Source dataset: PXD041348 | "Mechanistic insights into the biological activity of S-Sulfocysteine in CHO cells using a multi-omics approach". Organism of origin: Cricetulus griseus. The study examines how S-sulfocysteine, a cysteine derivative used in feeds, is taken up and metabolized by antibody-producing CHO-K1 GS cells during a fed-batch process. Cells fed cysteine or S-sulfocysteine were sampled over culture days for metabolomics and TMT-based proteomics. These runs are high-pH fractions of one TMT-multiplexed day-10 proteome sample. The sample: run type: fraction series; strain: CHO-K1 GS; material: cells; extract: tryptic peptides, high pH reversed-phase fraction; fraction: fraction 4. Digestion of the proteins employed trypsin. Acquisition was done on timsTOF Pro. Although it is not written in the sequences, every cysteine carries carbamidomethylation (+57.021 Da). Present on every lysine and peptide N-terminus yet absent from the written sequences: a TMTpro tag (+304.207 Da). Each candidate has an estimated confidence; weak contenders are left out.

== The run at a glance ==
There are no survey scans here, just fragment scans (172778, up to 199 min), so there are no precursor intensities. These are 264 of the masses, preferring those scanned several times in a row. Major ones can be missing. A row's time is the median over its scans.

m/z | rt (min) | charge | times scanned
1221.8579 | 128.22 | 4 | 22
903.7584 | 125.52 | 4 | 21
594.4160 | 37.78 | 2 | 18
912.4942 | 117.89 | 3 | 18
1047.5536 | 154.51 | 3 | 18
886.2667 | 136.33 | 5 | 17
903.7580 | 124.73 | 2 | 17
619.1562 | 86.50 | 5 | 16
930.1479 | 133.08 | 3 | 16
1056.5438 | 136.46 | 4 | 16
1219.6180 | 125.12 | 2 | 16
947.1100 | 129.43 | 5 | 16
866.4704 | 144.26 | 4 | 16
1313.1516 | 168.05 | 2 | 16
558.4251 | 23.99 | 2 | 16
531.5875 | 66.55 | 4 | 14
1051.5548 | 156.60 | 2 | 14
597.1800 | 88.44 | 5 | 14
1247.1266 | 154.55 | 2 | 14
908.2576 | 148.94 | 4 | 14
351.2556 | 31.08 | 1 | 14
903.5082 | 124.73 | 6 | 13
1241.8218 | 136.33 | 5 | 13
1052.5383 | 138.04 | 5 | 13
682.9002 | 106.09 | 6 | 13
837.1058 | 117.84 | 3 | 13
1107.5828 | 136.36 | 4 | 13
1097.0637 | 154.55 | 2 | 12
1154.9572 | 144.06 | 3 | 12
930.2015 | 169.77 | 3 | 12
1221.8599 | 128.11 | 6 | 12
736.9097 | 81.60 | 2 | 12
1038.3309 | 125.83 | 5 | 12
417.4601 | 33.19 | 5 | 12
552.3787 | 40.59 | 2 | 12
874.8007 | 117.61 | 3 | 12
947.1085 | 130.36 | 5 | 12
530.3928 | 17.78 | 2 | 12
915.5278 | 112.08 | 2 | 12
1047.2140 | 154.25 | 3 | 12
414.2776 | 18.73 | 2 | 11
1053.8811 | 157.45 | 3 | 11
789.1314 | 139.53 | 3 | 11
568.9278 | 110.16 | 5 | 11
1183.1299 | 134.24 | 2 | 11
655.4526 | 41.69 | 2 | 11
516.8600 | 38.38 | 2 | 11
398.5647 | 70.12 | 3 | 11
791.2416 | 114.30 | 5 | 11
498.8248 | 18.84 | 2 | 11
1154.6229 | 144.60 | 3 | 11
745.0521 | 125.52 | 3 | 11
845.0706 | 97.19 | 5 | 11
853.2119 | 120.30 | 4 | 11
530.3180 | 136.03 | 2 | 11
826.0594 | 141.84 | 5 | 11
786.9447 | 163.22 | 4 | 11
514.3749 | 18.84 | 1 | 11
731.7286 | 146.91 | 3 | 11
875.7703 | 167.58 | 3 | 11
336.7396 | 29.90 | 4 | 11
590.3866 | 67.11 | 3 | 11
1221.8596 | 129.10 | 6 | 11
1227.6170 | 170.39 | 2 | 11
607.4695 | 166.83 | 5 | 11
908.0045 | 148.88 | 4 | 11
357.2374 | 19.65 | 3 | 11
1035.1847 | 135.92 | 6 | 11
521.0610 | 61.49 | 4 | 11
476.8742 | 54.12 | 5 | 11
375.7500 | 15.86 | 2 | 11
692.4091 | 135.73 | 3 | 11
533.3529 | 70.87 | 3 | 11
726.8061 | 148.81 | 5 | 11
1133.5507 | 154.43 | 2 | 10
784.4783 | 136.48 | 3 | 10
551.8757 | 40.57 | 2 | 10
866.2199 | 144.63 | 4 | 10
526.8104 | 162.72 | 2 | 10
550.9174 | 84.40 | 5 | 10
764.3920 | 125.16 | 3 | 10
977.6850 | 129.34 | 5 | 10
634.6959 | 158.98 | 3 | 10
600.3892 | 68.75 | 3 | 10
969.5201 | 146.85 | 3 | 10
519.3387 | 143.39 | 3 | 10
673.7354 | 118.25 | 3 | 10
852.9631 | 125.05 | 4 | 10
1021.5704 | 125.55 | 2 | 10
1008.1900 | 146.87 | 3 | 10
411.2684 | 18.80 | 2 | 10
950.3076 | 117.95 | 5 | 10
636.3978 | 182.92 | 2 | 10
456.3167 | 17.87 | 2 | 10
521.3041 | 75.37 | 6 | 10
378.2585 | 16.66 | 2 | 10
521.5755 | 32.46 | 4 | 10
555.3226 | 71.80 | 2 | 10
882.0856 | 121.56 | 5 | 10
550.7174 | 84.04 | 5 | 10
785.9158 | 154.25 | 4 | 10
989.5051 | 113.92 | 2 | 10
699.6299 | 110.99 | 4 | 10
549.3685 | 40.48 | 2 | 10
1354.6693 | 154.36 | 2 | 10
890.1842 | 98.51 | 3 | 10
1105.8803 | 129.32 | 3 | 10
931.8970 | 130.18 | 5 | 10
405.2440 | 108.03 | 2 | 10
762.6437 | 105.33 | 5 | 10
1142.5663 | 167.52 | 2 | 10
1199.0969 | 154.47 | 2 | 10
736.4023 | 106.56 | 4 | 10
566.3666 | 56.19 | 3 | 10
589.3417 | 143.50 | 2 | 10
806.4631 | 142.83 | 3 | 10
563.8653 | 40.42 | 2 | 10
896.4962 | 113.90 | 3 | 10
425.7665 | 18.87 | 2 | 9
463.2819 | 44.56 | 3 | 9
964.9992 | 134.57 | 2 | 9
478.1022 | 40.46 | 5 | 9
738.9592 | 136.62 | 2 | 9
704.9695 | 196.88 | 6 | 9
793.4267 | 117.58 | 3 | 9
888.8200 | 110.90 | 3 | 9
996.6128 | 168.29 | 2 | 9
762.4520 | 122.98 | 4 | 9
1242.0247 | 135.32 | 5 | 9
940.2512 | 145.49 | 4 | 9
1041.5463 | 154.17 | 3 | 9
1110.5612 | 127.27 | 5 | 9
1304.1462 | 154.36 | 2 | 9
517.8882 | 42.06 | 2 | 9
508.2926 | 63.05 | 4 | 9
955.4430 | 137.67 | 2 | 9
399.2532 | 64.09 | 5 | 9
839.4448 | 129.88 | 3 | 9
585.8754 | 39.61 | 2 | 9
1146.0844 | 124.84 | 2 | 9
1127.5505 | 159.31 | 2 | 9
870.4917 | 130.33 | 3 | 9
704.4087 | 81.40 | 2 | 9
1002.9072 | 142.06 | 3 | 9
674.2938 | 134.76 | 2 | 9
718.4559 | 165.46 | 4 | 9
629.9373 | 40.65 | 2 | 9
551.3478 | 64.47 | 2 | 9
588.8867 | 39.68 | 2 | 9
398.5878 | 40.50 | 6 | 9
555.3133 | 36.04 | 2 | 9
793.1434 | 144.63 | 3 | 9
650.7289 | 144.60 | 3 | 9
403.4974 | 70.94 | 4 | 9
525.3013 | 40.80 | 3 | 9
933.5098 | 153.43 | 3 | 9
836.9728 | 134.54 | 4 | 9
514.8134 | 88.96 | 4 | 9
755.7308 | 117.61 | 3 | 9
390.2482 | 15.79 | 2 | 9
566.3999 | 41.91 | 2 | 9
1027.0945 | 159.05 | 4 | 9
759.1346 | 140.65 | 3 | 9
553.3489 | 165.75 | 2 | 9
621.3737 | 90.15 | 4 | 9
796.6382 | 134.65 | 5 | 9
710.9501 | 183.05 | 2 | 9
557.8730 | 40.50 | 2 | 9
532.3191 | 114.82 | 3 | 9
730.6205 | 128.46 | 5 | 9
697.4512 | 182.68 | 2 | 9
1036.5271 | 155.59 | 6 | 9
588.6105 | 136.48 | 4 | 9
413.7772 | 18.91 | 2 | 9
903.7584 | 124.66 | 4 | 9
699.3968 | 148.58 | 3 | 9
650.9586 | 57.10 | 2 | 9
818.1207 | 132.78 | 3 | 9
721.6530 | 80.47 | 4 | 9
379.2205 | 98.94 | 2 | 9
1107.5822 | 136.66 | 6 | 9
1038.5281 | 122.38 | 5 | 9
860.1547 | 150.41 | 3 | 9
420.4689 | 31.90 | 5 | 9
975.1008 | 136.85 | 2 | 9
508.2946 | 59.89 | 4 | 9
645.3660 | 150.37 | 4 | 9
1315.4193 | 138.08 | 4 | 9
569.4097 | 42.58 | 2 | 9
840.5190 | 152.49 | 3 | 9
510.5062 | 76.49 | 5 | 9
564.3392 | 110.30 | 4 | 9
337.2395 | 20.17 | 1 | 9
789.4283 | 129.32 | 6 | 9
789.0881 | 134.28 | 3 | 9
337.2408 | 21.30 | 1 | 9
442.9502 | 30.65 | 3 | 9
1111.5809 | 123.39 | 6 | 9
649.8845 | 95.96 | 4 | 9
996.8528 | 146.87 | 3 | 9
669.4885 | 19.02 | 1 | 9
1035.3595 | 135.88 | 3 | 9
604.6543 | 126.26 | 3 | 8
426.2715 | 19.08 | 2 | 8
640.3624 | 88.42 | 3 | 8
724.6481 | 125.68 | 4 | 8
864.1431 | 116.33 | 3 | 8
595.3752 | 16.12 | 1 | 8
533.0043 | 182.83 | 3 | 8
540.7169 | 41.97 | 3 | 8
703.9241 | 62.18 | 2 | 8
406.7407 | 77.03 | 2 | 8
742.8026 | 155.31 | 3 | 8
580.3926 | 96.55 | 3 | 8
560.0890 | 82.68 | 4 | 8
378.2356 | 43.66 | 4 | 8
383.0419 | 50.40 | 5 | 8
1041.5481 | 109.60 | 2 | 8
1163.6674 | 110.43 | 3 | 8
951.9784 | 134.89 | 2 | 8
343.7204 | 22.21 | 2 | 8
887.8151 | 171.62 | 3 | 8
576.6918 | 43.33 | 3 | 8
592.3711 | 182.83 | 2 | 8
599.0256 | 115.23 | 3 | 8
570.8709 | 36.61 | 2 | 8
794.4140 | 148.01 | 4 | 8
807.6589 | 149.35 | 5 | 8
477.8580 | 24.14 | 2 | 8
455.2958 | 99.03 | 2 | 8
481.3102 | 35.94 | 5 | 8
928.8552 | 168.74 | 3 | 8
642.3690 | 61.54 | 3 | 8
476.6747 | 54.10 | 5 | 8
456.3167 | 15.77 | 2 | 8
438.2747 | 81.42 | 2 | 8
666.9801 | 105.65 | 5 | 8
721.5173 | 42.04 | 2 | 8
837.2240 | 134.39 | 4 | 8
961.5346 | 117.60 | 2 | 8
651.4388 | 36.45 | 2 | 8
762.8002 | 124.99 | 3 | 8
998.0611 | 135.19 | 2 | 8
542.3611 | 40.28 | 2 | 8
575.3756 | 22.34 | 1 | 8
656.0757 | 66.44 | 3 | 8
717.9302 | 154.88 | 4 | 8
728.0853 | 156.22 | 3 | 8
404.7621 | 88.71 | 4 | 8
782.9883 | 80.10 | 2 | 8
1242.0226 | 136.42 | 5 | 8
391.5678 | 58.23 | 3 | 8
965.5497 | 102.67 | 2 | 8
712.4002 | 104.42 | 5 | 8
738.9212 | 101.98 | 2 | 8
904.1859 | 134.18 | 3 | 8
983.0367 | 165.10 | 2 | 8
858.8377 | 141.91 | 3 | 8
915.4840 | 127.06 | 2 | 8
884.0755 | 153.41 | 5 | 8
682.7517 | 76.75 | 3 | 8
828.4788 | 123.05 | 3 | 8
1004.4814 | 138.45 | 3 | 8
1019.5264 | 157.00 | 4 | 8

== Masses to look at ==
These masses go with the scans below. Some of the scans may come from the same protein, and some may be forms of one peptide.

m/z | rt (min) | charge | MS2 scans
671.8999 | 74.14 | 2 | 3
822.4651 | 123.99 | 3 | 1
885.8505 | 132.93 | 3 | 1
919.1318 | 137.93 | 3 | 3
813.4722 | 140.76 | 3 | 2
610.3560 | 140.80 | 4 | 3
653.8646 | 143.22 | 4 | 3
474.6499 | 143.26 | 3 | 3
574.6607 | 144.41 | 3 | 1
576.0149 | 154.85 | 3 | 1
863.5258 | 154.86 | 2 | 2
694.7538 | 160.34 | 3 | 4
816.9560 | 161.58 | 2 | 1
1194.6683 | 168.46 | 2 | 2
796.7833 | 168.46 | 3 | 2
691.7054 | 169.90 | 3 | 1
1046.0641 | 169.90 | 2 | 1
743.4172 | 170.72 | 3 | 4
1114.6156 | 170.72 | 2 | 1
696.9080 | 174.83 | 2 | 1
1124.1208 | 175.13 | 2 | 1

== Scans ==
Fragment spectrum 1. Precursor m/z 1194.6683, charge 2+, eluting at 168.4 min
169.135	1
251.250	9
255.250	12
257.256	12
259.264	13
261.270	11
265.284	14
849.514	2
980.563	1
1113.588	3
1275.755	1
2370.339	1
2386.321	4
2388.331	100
Identified fragments: y5 (849.514); y6 (980.563); y9 (1275.755); b6 (1113.588); prec (2388.331)
Sequence: EFQQYLPVVMGPLMK
Match probability: 0.60

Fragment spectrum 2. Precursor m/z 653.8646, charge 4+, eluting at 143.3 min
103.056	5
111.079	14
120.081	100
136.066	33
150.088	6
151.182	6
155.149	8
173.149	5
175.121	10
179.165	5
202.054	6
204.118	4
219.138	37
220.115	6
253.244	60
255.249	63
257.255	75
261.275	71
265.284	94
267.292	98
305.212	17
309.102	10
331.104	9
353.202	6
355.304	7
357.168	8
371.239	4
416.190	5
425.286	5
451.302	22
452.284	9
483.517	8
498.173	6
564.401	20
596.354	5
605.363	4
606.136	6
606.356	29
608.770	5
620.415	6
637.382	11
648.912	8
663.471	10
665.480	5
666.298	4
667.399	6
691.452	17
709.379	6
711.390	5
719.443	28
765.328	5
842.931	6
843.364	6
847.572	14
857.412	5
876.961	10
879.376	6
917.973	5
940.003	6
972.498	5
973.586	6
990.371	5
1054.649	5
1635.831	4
Identified fragments: y2 (564.401); y3 (663.471); y6 (1054.649); y7^2 (596.354); b1 (452.284); b3 (606.356); b4 (719.443); b13^2 (917.973); imm(F) (120.081); tag ion (305.212)
Sequence: FPGIFGNQQQHYLDVIK
Match probability: 0.85

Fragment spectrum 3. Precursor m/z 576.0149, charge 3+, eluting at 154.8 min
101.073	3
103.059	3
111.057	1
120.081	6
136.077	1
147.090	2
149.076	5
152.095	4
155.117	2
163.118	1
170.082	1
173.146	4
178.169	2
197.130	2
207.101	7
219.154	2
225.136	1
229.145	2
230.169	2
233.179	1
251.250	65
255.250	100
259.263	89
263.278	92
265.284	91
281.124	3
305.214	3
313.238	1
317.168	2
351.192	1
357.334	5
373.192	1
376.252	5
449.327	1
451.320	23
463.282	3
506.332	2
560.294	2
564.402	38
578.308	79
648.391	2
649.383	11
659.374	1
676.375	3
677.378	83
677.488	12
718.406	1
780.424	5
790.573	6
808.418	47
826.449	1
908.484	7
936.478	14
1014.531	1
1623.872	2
Identified fragments: y1 (451.320); y2 (564.402); y3 (677.488); y4 (790.573); b1 (376.252); b2 (463.282); b3 (578.308); b4 (677.378); b5 (808.418); b6 (936.478); b3-H2O (560.294); b4-H2O (659.374); a4 (649.383); a5 (780.424); a6 (908.484); internal MQL (373.192); tag ion (305.214)
Sequence: ASDVMQLLLK
Match probability: 0.99

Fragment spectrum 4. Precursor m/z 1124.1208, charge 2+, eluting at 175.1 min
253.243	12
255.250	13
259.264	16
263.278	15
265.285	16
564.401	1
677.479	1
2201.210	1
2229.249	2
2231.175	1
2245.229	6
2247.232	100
Identified fragments: y2 (564.401); y3 (677.479); prec (2247.232)
Sequence: FMQDASDVMQLLLK
Match probability: 0.60

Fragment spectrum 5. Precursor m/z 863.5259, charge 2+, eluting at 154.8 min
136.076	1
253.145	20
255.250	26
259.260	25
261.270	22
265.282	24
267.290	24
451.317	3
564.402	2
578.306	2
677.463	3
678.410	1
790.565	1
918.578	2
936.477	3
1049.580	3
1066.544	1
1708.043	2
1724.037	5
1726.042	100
Same neutral mass as scan 3, in a different charge state and at about the same time. The peaks in common include that scan's b3, b6, y1, y2 and y4.
Identified fragments: y1 (451.317); y2 (564.402); y4 (790.565); b3 (578.306); b6 (936.477); prec (1726.042)
Sequence: ASDVMQLLLK
Match probability: 0.90

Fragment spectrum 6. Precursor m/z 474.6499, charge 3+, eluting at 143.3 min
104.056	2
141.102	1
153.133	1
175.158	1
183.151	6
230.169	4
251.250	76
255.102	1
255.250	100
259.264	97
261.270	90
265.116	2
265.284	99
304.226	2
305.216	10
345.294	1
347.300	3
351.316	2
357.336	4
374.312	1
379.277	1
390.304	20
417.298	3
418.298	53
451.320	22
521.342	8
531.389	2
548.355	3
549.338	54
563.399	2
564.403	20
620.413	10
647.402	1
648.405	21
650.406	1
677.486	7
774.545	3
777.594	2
Identified fragments: y1 (451.320); y2 (564.403); y3 (677.486); y4 (774.545); b1 (418.298); b2 (549.338); b3 (648.405); a1 (390.304); a2 (521.342); a3 (620.413); tag ion (305.216)
Sequence: LMVPLLK
Match probability: 0.99

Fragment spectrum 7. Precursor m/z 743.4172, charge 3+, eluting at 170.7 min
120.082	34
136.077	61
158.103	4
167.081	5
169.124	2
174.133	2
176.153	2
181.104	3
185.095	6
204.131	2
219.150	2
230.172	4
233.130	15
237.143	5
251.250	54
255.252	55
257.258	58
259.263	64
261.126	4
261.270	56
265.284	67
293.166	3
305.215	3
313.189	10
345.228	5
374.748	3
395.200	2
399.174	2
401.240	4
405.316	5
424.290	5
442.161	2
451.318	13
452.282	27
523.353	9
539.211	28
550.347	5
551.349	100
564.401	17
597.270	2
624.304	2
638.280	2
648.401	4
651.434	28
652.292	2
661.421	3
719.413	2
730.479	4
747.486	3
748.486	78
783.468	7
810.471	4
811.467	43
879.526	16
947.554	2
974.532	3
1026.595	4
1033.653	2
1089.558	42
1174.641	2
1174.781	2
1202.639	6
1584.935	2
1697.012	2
Identified fragments: y1 (451.318); y2 (564.401); y3 (651.434); y4 (748.486); y4^2 (374.748); y5 (879.526); y6 (1026.595); b1 (452.282); b2 (551.349); b3 (648.401); b4 (811.467); b5 (974.532); b6 (1089.558); b7 (1202.639); y4-H2O (730.479); a1 (424.290); a2 (523.353); a4 (783.468); a7 (1174.641); internal YYD (442.161); internal PYYD (539.211); internal PYYDL (652.292); imm(F) (120.082); imm(Y) (136.077); tag ion (305.215)
Sequence: FVPYYDLFMPSLK
Match probability: 0.90
Other possibilities: FVPYYDIFMPSLK (0.10)
Mass alone cannot separate the I and L versions.

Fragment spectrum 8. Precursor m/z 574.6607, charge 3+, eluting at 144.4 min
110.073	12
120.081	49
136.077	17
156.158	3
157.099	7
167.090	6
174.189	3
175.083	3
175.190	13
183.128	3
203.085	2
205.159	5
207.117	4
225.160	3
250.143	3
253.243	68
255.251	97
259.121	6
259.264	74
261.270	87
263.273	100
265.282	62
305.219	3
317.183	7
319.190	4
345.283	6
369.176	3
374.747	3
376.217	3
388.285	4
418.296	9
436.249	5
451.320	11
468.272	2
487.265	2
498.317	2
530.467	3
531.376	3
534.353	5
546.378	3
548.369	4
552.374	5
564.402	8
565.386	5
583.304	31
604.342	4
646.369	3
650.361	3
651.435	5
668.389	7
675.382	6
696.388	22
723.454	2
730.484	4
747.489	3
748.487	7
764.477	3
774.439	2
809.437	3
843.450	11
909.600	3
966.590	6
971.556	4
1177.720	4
Compared with scan 7, this peptide measures about 506.27 Da lighter. Recurring here: scan 7's y1, y2, y3, y4 and y4^2. Shifted by that mass: that scan's b5 to 468.272 (b1 here).
Identified fragments: y1 (451.320); y2 (564.402); y3 (651.435); y4 (748.487); y4^2 (374.747); b1 (468.272); b2 (583.304); b3 (696.388); b4 (843.450); a3 (668.389); imm(F) (120.081); imm(Y) (136.077)
Sequence: YDLFMPSLK
Match probability: 0.95

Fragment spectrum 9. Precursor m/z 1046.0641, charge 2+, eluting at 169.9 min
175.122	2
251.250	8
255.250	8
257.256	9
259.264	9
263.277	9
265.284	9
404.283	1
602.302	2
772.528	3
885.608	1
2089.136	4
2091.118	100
Identified fragments: y1 (175.122); y5 (602.302); b1 (404.283); b5 (772.528); b6 (885.608); prec (2091.118)
Sequence: VIAALLQTMEDQGNQR
Match probability: 0.90

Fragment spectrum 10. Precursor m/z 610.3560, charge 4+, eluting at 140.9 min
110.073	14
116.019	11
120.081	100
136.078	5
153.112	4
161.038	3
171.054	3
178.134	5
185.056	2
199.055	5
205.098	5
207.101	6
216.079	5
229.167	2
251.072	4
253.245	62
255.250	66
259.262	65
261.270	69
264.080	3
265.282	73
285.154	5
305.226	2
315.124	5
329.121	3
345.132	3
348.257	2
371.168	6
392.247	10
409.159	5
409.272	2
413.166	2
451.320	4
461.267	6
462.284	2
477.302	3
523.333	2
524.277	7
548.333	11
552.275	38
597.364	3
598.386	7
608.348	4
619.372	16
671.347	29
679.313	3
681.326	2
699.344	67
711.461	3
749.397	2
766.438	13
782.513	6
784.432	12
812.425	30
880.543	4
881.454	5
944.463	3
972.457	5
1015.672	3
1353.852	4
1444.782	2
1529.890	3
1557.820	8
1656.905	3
Identified fragments: y1 (451.320); y2 (598.386); y3 (711.461); y4 (782.513); b2 (477.302); b3 (548.333); b4 (619.372); b5 (766.438); b12 (1557.820); b13 (1656.905); a1 (348.257); internal NVA (285.154); imm(H) (110.073); imm(F) (120.081)
Sequence: ATAAFILANEHNVALFK
Match probability: 0.99

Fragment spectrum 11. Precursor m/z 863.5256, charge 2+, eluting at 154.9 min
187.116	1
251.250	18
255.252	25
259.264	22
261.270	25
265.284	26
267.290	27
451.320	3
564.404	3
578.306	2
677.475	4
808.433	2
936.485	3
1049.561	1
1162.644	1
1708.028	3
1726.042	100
Same precursor as scan 5 and at about the same time. The peaks in common include scan 5's b3, b6, y1 and y2.
Identified fragments: y1 (451.320); y2 (564.404); y3 (677.475); b3 (578.306); b5 (808.433); b6 (936.485); b7 (1049.561); b8 (1162.644); prec (1726.042)
Sequence: ASDVMQLLLK
Match probability: 0.90

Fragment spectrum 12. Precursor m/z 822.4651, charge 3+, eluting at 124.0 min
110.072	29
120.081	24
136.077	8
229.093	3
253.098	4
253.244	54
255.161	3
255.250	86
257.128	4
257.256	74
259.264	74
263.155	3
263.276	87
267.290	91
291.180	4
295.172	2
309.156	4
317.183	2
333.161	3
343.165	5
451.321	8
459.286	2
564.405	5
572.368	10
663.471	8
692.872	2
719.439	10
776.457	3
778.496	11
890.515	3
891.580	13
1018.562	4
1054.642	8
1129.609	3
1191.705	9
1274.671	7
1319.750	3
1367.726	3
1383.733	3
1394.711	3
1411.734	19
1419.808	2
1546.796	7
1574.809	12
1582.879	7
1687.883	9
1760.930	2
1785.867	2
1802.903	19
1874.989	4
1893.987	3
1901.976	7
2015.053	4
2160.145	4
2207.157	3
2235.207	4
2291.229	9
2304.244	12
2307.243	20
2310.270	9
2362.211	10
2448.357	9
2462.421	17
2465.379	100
Compared with scan 2, this peptide measures about 147.06 Da lighter. Shared peaks include that scan's y2, y3 and y6.
Identified fragments: y1 (451.321); y2 (564.405); y3 (663.471); y4 (778.496); y5 (891.580); y6 (1054.642); y7 (1191.705); y8 (1319.750); y13 (1893.987); b2 (459.286); b3 (572.368); b4 (719.439); b5 (776.457); b6 (890.515); b7 (1018.562); b9 (1274.671); b10 (1411.734); b11 (1574.809); b12 (1687.883); b13 (1802.903); b14 (1901.976); b15 (2015.053); b8-NH3 (1129.609); b10-NH3 (1394.711); b13-NH3 (1785.867); a10 (1383.733); a11 (1546.796); prec (2465.379); imm(H) (110.072); imm(F) (120.081); imm(Y) (136.077)
Sequence: PGIFGNQQQHYLDVIK
Match probability: 0.99

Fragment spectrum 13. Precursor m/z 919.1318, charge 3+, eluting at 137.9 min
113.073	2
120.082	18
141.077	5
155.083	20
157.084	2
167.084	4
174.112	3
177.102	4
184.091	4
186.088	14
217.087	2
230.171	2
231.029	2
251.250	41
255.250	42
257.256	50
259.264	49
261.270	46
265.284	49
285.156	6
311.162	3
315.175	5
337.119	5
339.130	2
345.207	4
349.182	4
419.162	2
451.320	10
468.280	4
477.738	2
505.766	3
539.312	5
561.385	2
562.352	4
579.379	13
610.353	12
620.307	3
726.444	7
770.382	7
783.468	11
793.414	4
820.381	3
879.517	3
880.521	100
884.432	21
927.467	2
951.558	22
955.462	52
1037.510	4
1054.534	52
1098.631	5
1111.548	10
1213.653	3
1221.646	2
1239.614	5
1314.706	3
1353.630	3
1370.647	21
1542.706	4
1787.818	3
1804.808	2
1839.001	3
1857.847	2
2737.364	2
Identified fragments: y1 (451.320); y2 (579.379); y3 (726.444); y4 (783.468); y5 (880.521); y6 (951.558); y7 (1098.631); y8 (1213.653); y9 (1314.706); b1 (468.280); b2 (539.312); b3 (610.353); b4 (770.382); b5 (884.432); b6 (955.462); b7 (1054.534); b8 (1111.548); b9 (1239.614); b10 (1370.647); b12 (1542.706); b14 (1804.808); y2-NH3 (562.352); y15-H2O^2 (927.467); b7-NH3 (1037.510); b10-NH3 (1353.630); b14-NH3 (1787.818); b15-H2O (1857.847); internal PG (155.083); internal NA (186.088); internal NAV (285.156); internal MATD (419.162); imm(F) (120.082)
Sequence: YAACNAVGQMATDFAPGFQK
Match probability: 0.99

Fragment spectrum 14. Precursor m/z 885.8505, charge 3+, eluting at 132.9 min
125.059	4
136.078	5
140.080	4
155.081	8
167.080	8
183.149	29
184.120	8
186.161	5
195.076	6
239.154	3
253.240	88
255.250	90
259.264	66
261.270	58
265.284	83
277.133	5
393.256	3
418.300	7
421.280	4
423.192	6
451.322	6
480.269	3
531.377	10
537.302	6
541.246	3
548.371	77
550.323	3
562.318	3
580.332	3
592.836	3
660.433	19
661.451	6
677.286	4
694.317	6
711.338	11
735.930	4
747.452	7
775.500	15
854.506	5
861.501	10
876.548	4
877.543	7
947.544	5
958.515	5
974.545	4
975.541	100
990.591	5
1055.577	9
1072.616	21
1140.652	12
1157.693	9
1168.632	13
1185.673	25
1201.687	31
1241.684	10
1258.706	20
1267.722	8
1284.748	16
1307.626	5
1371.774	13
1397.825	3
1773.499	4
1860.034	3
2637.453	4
Identified fragments: y1 (451.322); y2 (548.371); y3 (661.451); y4 (775.500); y5 (876.548); y6 (990.591); y8 (1201.687); y9 (1258.706); y10 (1371.774); y11^2 (735.930); b1 (418.300); b2 (531.377); b3 (660.433); b4 (747.452); b5 (861.501); b6 (975.541); b7 (1072.616); b8 (1185.673); b9 (1284.748); b10 (1397.825); y8-NH3^2 (592.836); y9-NH3 (1241.684); b6-NH3 (958.515); b7-NH3 (1055.577); b8-NH3 (1168.632); b9-NH3 (1267.722); a6 (947.544); internal GP (155.081)
Sequence: LIESNNPIVLGPNNTNLPK
Match probability: 0.99

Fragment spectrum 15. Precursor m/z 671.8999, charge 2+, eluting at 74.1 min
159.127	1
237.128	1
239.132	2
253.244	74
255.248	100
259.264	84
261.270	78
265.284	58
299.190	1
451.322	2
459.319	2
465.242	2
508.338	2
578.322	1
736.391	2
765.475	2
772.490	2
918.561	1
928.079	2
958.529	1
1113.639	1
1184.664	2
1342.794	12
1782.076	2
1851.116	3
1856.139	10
Identified fragments: y1 (451.322); y2 (508.338); y5 (765.475); b1 (465.242); b2 (578.322); b4 (736.391); prec (1342.794)
Sequence: CISAVGK
Match probability: 0.85

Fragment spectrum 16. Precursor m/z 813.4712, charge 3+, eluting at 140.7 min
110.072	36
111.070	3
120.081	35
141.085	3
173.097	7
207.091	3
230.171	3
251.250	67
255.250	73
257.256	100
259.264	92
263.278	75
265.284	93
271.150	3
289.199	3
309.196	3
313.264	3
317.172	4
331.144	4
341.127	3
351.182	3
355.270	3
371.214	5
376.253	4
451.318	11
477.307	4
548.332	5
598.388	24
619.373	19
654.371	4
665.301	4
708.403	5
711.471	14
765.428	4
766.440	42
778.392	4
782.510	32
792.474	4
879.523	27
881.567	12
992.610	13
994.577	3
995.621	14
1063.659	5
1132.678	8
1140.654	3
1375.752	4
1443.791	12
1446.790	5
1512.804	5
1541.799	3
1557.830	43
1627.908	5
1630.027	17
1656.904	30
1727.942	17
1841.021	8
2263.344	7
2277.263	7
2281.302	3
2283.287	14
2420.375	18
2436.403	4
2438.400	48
Same neutral mass as scan 10, in a different charge state and at about the same time. The peaks in common include that scan's b4, b5, b12, b13, y1, y2, y3 and y4.
Identified fragments: y1 (451.318); y2 (598.388); y3 (711.471); y4 (782.510); y5 (881.567); y6 (995.621); y7 (1132.678); y9 (1375.752); y10 (1446.790); b1 (376.253); b3 (548.332); b4 (619.373); b5 (766.440); b6 (879.523); b7 (992.610); b11 (1443.791); b12 (1557.830); b13 (1656.904); b14 (1727.942); b15 (1841.021); prec (2438.400); imm(H) (110.072); imm(F) (120.081)
Sequence: ATAAFILANEHNVALFK
Match probability: 0.99

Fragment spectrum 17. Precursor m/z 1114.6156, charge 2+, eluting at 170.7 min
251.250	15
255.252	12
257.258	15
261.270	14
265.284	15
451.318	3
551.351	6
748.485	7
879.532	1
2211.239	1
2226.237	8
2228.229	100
The same neutral mass as scan 7, at another charge and at about the same time. Shared peaks include scan 7's b2, y1, y4 and y5.
Identified fragments: y1 (451.318); y4 (748.485); y5 (879.532); b2 (551.351); prec (2228.229)
Sequence: FVPYYDLFMPSLK
Match probability: 0.80
Other possibilities: FVPYYDIFMPSLK (0.10)
Mass alone cannot separate the I and L versions.

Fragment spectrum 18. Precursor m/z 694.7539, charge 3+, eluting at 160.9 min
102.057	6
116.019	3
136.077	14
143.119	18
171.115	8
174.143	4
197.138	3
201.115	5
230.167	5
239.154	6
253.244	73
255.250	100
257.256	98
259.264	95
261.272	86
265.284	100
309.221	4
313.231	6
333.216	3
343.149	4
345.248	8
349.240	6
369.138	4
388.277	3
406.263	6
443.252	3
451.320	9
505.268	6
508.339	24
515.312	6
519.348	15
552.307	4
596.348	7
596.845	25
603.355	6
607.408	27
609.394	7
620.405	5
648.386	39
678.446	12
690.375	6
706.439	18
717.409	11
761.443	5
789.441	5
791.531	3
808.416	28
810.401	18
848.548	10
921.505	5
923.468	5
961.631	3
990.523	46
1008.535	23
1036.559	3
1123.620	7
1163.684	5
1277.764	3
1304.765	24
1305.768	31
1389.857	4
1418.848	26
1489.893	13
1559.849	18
Identified fragments: y1 (451.320); y2 (508.339); y3 (607.408); y4 (678.446); y5 (791.531); y6 (848.548); y7 (961.631); b1 (406.263); b2 (519.348); b3 (648.386); b4 (808.416); b5 (921.505); b6 (1008.535); b6-H2O (990.523); a3 (620.405)
Sequence: TIECISLIGLAVGK
Match probability: 0.99

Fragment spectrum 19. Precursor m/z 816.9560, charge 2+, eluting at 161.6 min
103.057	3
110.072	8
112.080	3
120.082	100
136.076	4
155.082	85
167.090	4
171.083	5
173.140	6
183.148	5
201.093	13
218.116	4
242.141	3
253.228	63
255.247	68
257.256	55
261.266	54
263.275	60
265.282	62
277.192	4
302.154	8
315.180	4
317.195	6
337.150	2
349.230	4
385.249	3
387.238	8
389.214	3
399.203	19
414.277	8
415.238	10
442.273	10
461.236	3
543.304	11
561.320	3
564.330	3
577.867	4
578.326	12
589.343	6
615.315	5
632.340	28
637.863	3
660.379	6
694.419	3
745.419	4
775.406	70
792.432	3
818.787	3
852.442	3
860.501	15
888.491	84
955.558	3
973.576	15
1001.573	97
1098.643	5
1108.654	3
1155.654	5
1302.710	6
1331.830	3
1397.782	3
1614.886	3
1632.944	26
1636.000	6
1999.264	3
Identified fragments: y2 (218.116); y6 (632.340); y7 (745.419); b1 (442.273); b2 (589.343); b3 (660.379); b4 (775.406); b5 (888.491); b6 (1001.573); b8 (1155.654); b8^2 (578.326); b9 (1302.710); y4-NH3 (461.236); y6-NH3 (615.315); b10-H2O (1397.782); a1 (414.277); a5 (860.501); a6 (973.576); internal PG (155.082); imm(H) (110.072); imm(F) (120.082)
Sequence: HFADLLPGFLQA
Match probability: 0.99

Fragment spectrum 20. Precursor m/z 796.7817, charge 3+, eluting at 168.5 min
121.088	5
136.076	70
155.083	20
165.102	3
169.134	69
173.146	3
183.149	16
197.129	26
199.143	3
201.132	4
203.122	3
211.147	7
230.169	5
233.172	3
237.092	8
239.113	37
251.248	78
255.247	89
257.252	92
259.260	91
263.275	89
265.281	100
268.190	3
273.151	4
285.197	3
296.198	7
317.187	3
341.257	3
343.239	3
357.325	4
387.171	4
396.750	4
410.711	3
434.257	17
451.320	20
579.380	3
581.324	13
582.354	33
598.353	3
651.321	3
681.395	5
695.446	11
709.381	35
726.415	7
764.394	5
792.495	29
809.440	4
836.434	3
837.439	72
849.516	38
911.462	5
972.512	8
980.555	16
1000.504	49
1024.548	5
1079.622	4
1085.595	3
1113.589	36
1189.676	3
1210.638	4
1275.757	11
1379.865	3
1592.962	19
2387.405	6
Identified fragments: y1 (451.320); y2 (582.354); y3 (695.446); y4 (792.495); y4^2 (396.750); y5 (849.516); y6 (980.555); y7 (1079.622); y9 (1275.757); b1 (434.257); b2 (581.324); b3 (709.381); b4 (837.439); b5 (1000.504); b6 (1113.589); b7 (1210.638); a3 (681.395); a4 (809.440); a5 (972.512); a6 (1085.595); internal PVV (296.198); imm(Y) (136.076)
Sequence: EFQQYLPVVMGPLMK
Match probability: 0.99

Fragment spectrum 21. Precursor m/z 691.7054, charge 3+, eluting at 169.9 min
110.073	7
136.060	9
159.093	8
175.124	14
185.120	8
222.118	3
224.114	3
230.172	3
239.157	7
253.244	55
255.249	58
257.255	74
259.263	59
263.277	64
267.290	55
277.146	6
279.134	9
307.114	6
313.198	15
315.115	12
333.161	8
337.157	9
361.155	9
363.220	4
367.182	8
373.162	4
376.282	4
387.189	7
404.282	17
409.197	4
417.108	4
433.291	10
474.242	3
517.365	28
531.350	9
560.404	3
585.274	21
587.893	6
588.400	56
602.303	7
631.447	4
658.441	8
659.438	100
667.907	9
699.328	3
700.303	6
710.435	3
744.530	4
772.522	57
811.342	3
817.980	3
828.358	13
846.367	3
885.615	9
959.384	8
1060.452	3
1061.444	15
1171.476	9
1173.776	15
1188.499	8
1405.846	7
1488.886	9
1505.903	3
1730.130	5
Identified fragments: y4 (474.242); y5 (602.303); y7 (828.358); y8 (959.384); y9 (1060.452); y10 (1188.499); b1 (404.282); b2 (517.365); b3 (588.400); b4 (659.438); b5 (772.522); b6 (885.615); y5-NH3 (585.274); y6-H2O (699.328); y6-NH3 (700.303); y7-NH3 (811.342); y10-NH3 (1171.476); a1 (376.282); a3 (560.404); a4 (631.447); a5 (744.530); internal QTM (361.155)
Sequence: VIAALLQTME[-18.0106]DQGNQR
Match probability: 0.40
Other possibilities: VIAALLQT[-18.0106]MEDQGNQR (0.30); VIAALLQTMED[-18.0106]QGNQR (0.10)
Too few site-determining ions to place the modification firmly.

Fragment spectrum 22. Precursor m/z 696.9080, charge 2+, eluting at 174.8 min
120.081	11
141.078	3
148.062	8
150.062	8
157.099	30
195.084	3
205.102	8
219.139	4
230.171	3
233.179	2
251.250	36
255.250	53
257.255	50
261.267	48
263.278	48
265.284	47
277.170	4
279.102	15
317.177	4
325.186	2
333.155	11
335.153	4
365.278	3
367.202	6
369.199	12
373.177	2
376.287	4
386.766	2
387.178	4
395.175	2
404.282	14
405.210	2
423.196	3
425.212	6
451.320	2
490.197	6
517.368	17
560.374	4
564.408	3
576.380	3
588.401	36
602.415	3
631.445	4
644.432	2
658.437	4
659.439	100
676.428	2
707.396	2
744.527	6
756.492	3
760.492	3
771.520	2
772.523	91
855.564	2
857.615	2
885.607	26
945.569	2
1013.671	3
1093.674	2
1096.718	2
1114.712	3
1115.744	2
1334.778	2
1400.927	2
Against scan 9, this peptide measures about 698.31 Da lighter. Recurring here: scan 9's b1, b5 and b6.
Identified fragments: y1 (148.062); y2 (279.102); b1 (404.282); b2 (517.368); b3 (588.401); b4 (659.439); b5 (772.523); b6 (885.607); b7 (1013.671); b8 (1114.712); y4-H2O (490.197); a1 (376.287); a4 (631.445); a5 (744.527); a6 (857.615)
Sequence: VIAALLQTME
Match probability: 0.99

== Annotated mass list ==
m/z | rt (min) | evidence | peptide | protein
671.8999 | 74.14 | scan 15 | CISAVGK | Ipo5
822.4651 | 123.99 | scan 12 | PGIFGNQQQHYLDVIK | Ipo5
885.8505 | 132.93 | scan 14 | LIESNNPIVLGPNNTNLPK | Ipo5
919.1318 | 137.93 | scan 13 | YAACNAVGQMATDFAPGFQK | Ipo5
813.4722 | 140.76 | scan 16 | ATAAFILANEHNVALFK | Ipo5
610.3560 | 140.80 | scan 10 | ATAAFILANEHNVALFK | Ipo5
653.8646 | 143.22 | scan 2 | FPGIFGNQQQHYLDVIK | Ipo5
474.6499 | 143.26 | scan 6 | LMVPLLK | Ipo5
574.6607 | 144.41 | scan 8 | YDLFMPSLK | Ipo5
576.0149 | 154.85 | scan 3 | ASDVMQLLLK | Ipo5
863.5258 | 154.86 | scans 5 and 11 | ASDVMQLLLK | Ipo5
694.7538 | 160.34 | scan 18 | TIECISLIGLAVGK | Ipo5
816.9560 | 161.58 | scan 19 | HFADLLPGFLQA | Ipo5
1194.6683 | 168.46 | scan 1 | EFQQYLPVVMGPLMK (uncertain) | Ipo5, if the peptide is right
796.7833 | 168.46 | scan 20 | EFQQYLPVVMGPLMK | Ipo5
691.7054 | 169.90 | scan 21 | VIAALLQTME[-18.0106]DQGNQR (only a guess) | Ipo5, if the peptide is right
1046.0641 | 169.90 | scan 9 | VIAALLQTMEDQGNQR | Ipo5
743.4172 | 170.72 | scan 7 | FVPYYDLFMPSLK | Ipo5
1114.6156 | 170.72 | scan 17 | FVPYYDLFMPSLK (I or L uncertain) | Ipo5
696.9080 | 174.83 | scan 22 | VIAALLQTME | Ipo5
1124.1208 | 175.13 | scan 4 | FMQDASDVMQLLLK (uncertain) | Ipo5, if the peptide is right

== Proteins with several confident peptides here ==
- Scans 2, 3, 5, 6, 7, 8, 9, 10, 11, 12, 13, 14, 15, 16, 17, 18, 19, 20 and 22: 15 peptides of Importin-5 (Ipo5, A0A9J7F3T2). These scans cover residues 130-146, 168-196, 389-408, 414-429, 499-511, 529-542, 549-558, 590-604, 678-684, 944-950 and 991-1009 of its 1069 residues. Scans 1, 4 and 21 may belong here too.